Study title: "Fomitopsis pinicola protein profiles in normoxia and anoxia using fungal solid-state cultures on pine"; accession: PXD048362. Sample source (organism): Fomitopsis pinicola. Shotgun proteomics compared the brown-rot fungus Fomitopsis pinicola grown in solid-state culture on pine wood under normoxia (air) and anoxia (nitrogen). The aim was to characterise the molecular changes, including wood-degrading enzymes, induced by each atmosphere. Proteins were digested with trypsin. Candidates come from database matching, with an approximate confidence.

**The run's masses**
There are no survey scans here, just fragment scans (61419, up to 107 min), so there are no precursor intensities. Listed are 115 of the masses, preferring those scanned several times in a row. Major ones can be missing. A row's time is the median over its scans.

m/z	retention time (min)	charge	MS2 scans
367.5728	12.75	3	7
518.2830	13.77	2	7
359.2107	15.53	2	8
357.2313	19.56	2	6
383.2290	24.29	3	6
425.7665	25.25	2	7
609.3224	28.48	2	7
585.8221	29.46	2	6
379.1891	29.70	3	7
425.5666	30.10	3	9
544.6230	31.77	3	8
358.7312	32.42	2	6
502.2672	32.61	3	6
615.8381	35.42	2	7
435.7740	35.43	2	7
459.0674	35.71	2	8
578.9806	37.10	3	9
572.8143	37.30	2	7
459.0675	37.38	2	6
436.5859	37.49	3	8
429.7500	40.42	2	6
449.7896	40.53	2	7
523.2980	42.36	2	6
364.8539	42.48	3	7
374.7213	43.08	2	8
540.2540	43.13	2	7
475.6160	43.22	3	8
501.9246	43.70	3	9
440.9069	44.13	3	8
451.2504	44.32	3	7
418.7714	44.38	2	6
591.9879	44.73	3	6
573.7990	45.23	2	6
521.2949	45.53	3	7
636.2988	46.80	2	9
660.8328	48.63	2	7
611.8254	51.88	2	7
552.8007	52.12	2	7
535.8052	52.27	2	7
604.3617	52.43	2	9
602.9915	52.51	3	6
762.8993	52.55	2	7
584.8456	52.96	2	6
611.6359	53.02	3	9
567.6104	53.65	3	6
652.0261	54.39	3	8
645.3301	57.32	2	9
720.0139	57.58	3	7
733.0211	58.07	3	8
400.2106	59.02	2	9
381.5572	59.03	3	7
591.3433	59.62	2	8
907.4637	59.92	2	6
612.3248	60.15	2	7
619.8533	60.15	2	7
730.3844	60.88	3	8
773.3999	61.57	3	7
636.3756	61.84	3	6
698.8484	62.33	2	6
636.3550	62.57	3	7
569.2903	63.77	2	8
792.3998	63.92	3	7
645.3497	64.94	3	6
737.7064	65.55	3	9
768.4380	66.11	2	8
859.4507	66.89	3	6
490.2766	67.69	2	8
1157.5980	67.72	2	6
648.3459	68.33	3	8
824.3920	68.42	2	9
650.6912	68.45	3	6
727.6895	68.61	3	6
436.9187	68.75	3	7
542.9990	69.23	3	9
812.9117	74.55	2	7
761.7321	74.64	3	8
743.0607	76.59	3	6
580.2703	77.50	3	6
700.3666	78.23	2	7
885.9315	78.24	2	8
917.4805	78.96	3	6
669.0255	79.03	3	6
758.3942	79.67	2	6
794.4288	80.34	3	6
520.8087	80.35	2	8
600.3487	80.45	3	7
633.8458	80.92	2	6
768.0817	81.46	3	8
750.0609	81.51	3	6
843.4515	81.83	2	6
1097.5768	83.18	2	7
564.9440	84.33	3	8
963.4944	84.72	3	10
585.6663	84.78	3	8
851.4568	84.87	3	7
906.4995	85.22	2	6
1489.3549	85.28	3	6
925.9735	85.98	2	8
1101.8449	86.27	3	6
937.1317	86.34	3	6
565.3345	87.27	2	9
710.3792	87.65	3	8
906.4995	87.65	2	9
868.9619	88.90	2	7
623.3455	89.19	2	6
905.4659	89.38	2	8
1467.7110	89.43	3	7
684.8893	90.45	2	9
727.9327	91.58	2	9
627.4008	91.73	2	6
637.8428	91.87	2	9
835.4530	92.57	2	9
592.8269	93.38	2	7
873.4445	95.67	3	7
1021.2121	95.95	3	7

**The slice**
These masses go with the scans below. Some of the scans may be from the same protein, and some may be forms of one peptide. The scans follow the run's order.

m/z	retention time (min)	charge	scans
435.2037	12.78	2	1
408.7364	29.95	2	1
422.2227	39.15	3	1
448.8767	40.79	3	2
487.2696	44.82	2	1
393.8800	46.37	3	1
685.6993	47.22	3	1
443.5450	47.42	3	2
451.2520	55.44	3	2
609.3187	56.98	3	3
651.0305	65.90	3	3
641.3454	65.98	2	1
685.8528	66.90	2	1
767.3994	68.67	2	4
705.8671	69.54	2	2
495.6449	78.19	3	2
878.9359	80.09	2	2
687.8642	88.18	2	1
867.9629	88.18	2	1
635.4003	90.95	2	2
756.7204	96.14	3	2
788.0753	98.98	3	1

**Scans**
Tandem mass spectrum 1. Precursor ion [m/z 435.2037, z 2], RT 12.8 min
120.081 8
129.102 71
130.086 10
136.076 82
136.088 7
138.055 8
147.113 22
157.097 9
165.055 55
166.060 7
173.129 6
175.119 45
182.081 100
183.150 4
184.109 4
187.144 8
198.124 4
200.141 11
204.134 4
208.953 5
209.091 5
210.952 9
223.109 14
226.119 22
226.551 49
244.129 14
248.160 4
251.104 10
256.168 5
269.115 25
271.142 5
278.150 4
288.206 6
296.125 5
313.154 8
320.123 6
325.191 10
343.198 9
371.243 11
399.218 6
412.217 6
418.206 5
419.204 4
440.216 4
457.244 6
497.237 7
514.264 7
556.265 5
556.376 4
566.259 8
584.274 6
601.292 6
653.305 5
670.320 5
Call: DKVNGSSY - 99%
Peak annotations: 182.081 y1, 269.115 y2, 244.129 b2, 343.198 b3, 457.244 b4, 514.264 b5, 601.292 b6, 251.104 y2-H2O, 226.119 b2-H2O, 325.191 b3-H2O, 440.216 b4-NH3, 497.237 b5-NH3, 584.274 b6-NH3, 670.320 b7-H2O, 271.142 int VNG, 136.076 immonium Y

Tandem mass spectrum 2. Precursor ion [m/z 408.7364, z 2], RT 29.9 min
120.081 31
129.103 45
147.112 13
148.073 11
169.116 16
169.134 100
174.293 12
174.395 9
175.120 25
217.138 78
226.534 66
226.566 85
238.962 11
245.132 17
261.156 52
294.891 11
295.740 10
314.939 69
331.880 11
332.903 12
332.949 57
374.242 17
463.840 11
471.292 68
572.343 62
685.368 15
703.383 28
Call: LMTPIGGK - 99%
Peak annotations: 147.112 y1, 261.156 y3, 374.242 y4, 471.292 y5, 572.343 y6, 703.383 y7, 245.132 b2, 129.103 y1-H2O, 685.368 y7-H2O, 217.138 a2

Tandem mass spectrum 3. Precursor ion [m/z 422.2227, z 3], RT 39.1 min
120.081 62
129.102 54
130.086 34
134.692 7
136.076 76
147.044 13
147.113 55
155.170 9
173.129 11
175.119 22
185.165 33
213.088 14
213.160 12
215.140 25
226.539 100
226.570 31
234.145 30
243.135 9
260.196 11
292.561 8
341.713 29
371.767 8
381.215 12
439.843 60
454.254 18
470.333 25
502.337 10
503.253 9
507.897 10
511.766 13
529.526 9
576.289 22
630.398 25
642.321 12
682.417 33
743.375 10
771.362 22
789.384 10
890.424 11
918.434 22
Call: LEDARDALFSK - 99%
Peak annotations: 147.113 y1, 234.145 y2, 381.215 y3, 454.254 y8++, 511.766 y9++, 576.289 y10++, 243.135 b2, 771.362 b7, 129.102 y1-H2O, 130.086 y1-NH3, 503.253 y9-NH3++, 215.140 a2, 120.081 immonium F

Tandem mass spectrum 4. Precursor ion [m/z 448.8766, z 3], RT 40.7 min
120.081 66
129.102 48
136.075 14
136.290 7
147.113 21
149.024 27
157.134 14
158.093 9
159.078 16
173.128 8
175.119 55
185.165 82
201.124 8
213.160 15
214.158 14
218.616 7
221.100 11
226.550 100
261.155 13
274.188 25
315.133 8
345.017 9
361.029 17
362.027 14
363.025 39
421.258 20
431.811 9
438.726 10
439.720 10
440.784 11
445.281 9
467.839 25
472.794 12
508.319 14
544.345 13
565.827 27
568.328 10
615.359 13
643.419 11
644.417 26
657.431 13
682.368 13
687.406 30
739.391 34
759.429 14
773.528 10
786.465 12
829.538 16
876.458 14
Call: M[Oxidation]SSFHGNFFVR - 99%
Peak annotations: 175.119 y1, 274.188 y2, 421.258 y3, 568.328 y4, 682.368 y5, 739.391 y6, 876.458 y7, 438.726 y7++, 158.093 y1-NH3, 120.081 immonium F

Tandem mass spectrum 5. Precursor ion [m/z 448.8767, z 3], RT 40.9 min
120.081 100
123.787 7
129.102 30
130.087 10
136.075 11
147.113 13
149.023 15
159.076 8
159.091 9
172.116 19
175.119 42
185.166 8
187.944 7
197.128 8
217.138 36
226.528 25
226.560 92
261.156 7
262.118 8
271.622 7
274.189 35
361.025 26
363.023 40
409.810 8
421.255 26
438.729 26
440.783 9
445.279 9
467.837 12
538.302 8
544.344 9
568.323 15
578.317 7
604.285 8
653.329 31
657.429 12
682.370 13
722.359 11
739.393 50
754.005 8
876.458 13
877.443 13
The same precursor as scan 4 and at about the same time. Shared peaks include scan 4's y1, y2, y3, y4, y5, y6, y7 and y7++.
Call: M[Oxidation]SSFHGNFFVR - 99%
Peak annotations: 175.119 y1, 274.189 y2, 421.255 y3, 568.323 y4, 682.370 y5, 739.393 y6, 876.458 y7, 438.729 y7++, 722.359 y6-NH3, 120.081 immonium F

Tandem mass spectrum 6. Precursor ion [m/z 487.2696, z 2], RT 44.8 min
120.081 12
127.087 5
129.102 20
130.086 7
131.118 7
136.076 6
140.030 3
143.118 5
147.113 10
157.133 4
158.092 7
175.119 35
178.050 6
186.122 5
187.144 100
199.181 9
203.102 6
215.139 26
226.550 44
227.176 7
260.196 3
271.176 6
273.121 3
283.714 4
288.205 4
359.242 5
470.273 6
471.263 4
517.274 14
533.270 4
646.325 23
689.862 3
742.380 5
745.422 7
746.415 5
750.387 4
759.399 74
Call: TILENLDR - 75%
Peak annotations: 175.119 y1, 517.274 y4, 759.399 y6, 215.139 b2, 158.092 y1-NH3, 273.121 y2-NH3, 742.380 y6-NH3, 187.144 a2, 199.181 int IL-CO, 227.176 int IL

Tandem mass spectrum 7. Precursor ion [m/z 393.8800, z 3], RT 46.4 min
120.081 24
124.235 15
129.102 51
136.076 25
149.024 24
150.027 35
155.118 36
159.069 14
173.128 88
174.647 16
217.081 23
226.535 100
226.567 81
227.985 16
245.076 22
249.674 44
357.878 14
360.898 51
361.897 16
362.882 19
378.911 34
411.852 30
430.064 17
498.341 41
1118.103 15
Call: no peptide assigned

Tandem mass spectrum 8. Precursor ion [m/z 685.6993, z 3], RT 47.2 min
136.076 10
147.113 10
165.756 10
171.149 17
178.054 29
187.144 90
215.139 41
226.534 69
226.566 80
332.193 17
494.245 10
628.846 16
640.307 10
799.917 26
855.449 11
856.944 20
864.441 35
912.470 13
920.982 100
Call: TILENLDRIPNEENRTK - 90%
Peak annotations: 147.113 y1, 494.245 y8++, 628.846 y10++, 799.917 y13++, 864.441 y14++, 920.982 y15++, 215.139 b2, 912.470 y15-NH3++, 187.144 a2

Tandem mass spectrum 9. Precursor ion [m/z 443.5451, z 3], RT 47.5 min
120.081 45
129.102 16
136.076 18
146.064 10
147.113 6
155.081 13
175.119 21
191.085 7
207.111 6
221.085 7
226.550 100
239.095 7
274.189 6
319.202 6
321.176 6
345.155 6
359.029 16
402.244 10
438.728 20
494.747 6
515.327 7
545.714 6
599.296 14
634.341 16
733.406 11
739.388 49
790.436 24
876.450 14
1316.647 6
Relative to scan 4, this peptide measures about 15.99 Da lighter. Recurring here: scan 4's y1, y2, y6, y7 and y7++.
Call: MSSFHGNFFVR - 99%
Peak annotations: 175.119 y1, 274.189 y2, 739.388 y6, 876.450 y7, 438.728 y7++, 599.296 y10++, 191.085 a2, 120.081 immonium F

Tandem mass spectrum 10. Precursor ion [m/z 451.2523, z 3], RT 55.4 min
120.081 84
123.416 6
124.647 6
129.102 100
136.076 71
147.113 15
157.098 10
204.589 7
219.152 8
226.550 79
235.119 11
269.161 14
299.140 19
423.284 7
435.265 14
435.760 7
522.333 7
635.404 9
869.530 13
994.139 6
Call: GVYYPHLYIVK - 99%
Peak annotations: 147.113 y1, 522.333 y4, 635.404 y5, 869.530 y7, 435.265 y7++, 157.098 b2, 129.102 a2, 235.119 int PH, 136.076 immonium Y

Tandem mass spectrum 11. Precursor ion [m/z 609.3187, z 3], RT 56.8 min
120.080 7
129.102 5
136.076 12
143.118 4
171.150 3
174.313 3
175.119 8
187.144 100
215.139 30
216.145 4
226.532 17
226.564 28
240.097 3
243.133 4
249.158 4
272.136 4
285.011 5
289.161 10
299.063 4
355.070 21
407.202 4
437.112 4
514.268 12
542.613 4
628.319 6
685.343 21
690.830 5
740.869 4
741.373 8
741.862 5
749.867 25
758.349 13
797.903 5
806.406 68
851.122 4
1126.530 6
Compared with scan 8, the neutral mass is about 229.14 Da lighter. The peaks in common include scan 8's b2. Moved by the same mass, divided by the ion's charge: that scan's y10++ to 514.268 (y8++ here), y13++ to 685.343 (y11++ here), y14++ to 749.867 (y12++ here), y15++ to 806.406 (y13++ here).
Call: TILENLDRIPNEENR - 99%
Peak annotations: 175.119 y1, 289.161 y2, 758.349 y6, 514.268 y8++, 628.319 y10++, 685.343 y11++, 749.867 y12++, 806.406 y13++, 215.139 b2, 272.136 y2-NH3, 740.869 y12-H2O++, 797.903 y13-NH3++, 187.144 a2, 243.133 int LE

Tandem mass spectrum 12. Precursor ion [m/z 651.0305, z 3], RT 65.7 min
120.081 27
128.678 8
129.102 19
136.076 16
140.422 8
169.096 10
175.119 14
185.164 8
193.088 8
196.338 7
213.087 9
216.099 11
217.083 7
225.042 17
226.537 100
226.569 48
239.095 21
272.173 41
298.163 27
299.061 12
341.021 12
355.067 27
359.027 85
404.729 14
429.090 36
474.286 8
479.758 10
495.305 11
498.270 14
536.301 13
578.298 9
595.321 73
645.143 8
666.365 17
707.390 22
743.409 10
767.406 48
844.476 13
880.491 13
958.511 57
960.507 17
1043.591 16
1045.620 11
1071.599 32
Call: RPQLFTTNLLTAPPEPR - 99%
Peak annotations: 175.119 y1, 272.173 y2, 498.270 y4, 595.321 y5, 298.163 y5++, 666.365 y6, 767.406 y7, 880.491 y8, 495.305 b4, 844.476 b7, 958.511 b8, 479.758 b8++, 1071.599 b9, 536.301 b9++, 578.298 y5-NH3, 169.096 int AP, 216.099 int TN, 120.081 immonium F

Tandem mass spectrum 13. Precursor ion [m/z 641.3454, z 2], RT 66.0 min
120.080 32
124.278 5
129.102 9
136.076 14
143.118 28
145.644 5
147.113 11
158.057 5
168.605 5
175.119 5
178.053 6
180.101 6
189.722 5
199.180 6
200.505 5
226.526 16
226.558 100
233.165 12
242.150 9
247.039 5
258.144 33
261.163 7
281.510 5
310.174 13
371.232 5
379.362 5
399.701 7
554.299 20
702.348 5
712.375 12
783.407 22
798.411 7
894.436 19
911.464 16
Call: SGLLQAASPFYK - 99%
Peak annotations: 147.113 y1, 310.174 y2, 554.299 y4, 712.375 y6, 783.407 y7, 911.464 y8, 258.144 b3, 371.232 b4, 129.102 y1-H2O, 894.436 y8-NH3, 242.150 int LQ, 120.080 immonium F, 136.076 immonium Y

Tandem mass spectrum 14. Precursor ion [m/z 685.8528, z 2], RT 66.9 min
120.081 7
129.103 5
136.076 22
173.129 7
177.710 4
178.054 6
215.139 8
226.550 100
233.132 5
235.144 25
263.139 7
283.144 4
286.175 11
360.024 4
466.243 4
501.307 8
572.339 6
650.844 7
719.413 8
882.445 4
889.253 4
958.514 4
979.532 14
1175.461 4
Call: YVEPYFAPLGSK - 90%
Peak annotations: 501.307 y5, 572.339 y6, 719.413 y7, 979.532 y9, 263.139 b2, 129.103 y1-H2O, 235.144 a2, 120.081 immonium F, 136.076 immonium Y

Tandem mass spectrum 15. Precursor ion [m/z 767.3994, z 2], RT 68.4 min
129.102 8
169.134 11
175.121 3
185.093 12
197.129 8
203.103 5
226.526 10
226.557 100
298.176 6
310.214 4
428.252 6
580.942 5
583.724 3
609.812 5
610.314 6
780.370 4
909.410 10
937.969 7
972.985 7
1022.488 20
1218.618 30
Call: TTLPVLENEFSQR - 99%
Peak annotations: 175.121 y1, 780.370 y6, 909.410 y7, 1022.488 y8, 1218.618 y10, 609.812 y10++, 203.103 b2, 185.093 b2-H2O, 298.176 b3-H2O, 310.214 int LPV, 610.314 y10++ M+1

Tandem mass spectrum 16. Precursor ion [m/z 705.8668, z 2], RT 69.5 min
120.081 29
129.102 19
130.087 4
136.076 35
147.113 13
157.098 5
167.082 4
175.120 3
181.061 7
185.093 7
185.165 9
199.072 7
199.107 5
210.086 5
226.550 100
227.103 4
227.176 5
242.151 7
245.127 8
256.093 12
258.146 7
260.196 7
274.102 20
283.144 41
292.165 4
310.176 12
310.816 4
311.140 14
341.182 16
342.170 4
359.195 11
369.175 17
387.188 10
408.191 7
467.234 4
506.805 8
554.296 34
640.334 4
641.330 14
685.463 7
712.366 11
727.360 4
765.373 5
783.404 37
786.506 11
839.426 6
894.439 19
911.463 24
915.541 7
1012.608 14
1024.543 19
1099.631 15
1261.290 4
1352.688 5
Compared with scan 13, this peptide measures about 129.04 Da heavier. Recurring here: scan 13's y1, y2, y4, y6, y7 and y8. Moved by the same mass: that scan's b3 to 387.188 (b4 here).
Call: ESGLLQAASPFYK - 99%
Peak annotations: 147.113 y1, 310.176 y2, 554.296 y4, 641.330 y5, 712.366 y6, 783.404 y7, 911.463 y8, 1024.543 y9, 274.102 b3, 387.188 b4, 129.102 y1-H2O, 130.087 y1-NH3, 292.165 y2-H2O, 894.439 y8-NH3, 199.072 b2-H2O, 256.093 b3-H2O, 369.175 b4-H2O, 839.426 b9-H2O, 359.195 a4, 157.098 int SP-CO, 167.082 int SP-H2O, 185.093 int SP, 227.176 int LL, 242.151 int LQ, 245.127 int PF, 258.146 int SGL, 408.191 int PFY, 120.081 immonium F, 136.076 immonium Y
Another precursor seems to contribute: FYSPETAQLILK, charge 2, m/z 705.39; its peaks: 260.196 y2, 311.140 b2, 685.463 y6, 786.506 y7, 1012.608 y9, 1099.631 y10

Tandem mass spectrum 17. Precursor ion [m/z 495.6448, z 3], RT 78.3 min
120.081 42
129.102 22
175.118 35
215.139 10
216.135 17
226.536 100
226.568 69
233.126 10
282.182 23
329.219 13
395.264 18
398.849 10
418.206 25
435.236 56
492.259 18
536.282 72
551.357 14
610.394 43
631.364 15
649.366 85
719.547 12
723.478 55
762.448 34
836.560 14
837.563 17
Call: SKIPLALILTPYR - 50%; or SKLPLALILTPYR - 50%
The sequence fits with Ile and with Leu.
Peak annotations under the best match: 175.118 y1, 435.236 y3, 536.282 y4, 649.366 y5, 762.448 y6, 216.135 b2, 329.219 b3, 610.394 b6, 723.478 b7, 836.560 b8, 418.206 y3-NH3, 631.364 y5-H2O, 215.139 int LT, 282.182 int PLA, 395.264 int IPLA

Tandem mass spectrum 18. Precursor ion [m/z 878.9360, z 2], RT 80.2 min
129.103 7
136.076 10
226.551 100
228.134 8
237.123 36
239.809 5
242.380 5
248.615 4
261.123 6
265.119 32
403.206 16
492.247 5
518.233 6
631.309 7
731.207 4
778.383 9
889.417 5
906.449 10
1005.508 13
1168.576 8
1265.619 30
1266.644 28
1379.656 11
Call: TYINPYVQFIDGGNR - 99%
Peak annotations: 403.206 y4, 518.233 y5, 631.309 y6, 778.383 y7, 906.449 y8, 1005.508 y9, 1168.576 y10, 1265.619 y11, 1379.656 y12, 265.119 b2, 492.247 b4, 889.417 y8-NH3, 237.123 a2, 228.134 int IN, 261.123 int PY, 136.076 immonium Y

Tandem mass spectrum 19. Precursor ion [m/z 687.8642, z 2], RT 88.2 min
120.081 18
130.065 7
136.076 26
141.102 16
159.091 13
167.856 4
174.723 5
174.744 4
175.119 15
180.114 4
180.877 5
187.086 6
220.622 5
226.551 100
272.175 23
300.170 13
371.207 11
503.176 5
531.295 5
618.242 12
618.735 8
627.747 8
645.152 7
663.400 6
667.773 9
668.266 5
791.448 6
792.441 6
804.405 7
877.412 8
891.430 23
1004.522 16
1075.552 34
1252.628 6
Call: LWALSC[Carbamidomethyl]LIQDR - 99%
Peak annotations: 175.119 y1, 531.295 y4, 804.405 y6, 891.430 y7, 1004.522 y8, 1075.552 y9, 300.170 b2, 371.207 b3, 272.175 a2, 159.091 immonium W

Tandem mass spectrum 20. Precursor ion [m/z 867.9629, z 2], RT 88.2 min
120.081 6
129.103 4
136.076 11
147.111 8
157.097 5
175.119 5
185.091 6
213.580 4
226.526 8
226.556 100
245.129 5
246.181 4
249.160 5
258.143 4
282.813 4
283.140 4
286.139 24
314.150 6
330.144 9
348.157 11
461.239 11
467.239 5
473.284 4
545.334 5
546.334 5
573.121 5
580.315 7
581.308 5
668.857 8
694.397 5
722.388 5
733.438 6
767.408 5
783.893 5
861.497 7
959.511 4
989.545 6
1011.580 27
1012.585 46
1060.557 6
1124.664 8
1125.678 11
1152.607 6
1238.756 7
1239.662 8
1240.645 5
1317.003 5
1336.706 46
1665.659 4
Call: ADVLPSYQQFIGQLR - 99%
Peak annotations: 175.119 y1, 473.284 y4, 733.438 y6, 861.497 y7, 989.545 y8, 1152.607 y9, 1239.662 y10, 1336.706 y11, 668.857 y11++, 286.139 b3, 258.143 a3, 330.144 int PSY-H2O, 348.157 int PSY, 461.239 int LPSY, 120.081 immonium F, 136.076 immonium Y

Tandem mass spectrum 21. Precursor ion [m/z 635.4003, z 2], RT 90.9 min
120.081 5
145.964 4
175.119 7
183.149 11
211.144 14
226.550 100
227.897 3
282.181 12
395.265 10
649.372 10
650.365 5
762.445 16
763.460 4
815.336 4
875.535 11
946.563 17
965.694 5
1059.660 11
Call: IPLALILTPYR - 50%; or LPLALILTPYR - 50%
The sequence fits with Ile and with Leu.
Peak annotations under the best match: 175.119 y1, 649.372 y5, 762.445 y6, 875.535 y7, 946.563 y8, 1059.660 y9, 211.144 b2, 395.265 b4, 183.149 a2, 282.181 int PLA

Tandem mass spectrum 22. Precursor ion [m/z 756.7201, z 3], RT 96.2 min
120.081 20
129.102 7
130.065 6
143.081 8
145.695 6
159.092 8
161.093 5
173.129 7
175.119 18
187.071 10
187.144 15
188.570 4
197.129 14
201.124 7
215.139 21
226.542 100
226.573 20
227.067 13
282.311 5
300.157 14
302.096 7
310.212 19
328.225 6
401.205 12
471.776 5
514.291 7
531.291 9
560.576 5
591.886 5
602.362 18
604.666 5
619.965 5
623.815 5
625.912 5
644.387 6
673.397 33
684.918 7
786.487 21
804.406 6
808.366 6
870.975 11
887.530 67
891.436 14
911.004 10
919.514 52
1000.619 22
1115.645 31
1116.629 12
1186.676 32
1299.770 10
Against scan 19, the neutral mass is about 893.42 Da heavier. Recurring here: that scan's y1, y4, y6 and y7.
Call: EDGEPPLRLWALSC[Carbamidomethyl]LIQDR - 90%
Peak annotations: 175.119 y1, 531.291 y4, 804.406 y6, 891.436 y7, 870.975 y14++, 919.514 y15++, 302.096 b3, 911.004 y15-NH3++, 227.067 b2-H2O, 623.815 b11-H2O++, 159.092 immonium W

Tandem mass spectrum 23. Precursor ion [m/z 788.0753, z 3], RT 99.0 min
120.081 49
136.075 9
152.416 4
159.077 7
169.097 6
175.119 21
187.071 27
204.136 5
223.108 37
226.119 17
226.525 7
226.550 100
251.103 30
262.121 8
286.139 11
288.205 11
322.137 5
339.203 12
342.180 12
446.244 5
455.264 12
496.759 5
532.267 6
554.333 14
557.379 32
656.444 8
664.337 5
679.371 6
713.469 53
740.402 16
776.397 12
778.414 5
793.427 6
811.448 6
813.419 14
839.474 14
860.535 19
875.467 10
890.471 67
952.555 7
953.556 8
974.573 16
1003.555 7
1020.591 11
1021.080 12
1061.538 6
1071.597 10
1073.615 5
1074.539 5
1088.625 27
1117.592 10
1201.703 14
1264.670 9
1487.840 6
Call: DAVPQLIM[Oxidation]DVFNLPNYEVLR - 99%
Peak annotations: 175.119 y1, 288.205 y2, 679.371 y5, 793.427 y6, 890.471 y7, 1003.555 y8, 1117.592 y9, 1264.670 y10, 187.071 b2, 286.139 b3, 776.397 y6-NH3, 159.077 a2, 339.203 int PQL, 120.081 immonium F, 136.075 immonium Y

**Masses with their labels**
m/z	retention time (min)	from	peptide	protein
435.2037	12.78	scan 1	DKVNGSSY	WW domain-containing protein (S8EGH5)
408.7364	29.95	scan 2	LMTPIGGK	WW domain-containing protein (S8EGH5)
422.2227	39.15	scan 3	LEDARDALFSK	WW domain-containing protein (S8EGH5)
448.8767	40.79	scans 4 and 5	M[Oxidation]SSFHGNFFVR	WW domain-containing protein (S8EGH5)
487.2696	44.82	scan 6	TILENLDR (uncertain)	WW domain-containing protein (S8EGH5), if the peptide is right
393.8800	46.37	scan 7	unknown	-
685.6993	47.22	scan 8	TILENLDRIPNEENRTK	WW domain-containing protein (S8EGH5)
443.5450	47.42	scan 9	MSSFHGNFFVR	WW domain-containing protein (S8EGH5)
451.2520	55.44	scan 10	GVYYPHLYIVK	WW domain-containing protein (S8EGH5)
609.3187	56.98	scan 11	TILENLDRIPNEENR	WW domain-containing protein (S8EGH5)
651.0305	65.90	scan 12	RPQLFTTNLLTAPPEPR	WW domain-containing protein (S8EGH5)
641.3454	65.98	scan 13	SGLLQAASPFYK	WW domain-containing protein (S8EGH5)
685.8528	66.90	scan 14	YVEPYFAPLGSK	RING-type E3 ubiquitin transferase (S8ECN1)
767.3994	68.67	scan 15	TTLPVLENEFSQR	WW domain-containing protein (S8EGH5)
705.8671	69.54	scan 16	ESGLLQAASPFYK	WW domain-containing protein (S8EGH5)
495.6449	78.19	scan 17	SKIPLALILTPYR (I or L uncertain)	WW domain-containing protein (S8EGH5)
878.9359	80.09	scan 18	TYINPYVQFIDGGNR	WW domain-containing protein (S8EGH5)
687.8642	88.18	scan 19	LWALSC[Carbamidomethyl]LIQDR	WW domain-containing protein (S8EGH5)
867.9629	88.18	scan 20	ADVLPSYQQFIGQLR	WW domain-containing protein (S8EGH5)
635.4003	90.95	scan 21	IPLALILTPYR (I or L uncertain)	WW domain-containing protein (S8EGH5)
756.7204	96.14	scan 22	EDGEPPLRLWALSC[Carbamidomethyl]LIQDR	WW domain-containing protein (S8EGH5)
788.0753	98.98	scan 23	DAVPQLIM[Oxidation]DVFNLPNYEVLR	WW domain-containing protein (S8EGH5)

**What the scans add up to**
- Scans 1, 2, 3, 4, 5, 8, 9, 10, 11, 12, 13, 15, 16, 17, 18, 19, 20, 21, 22 and 23: 18 peptides of WW domain-containing protein (FOMPIDRAFT_162140, S8EGH5, Fomitopsis schrenkii). These scans cover residues 175-191, 238-250, 275-289, 368-384, 467-474, 504-516, 600-610, 700-710, 841-860, 864-876 and 890-942 of its 942 residues. Scan 6 may belong here too.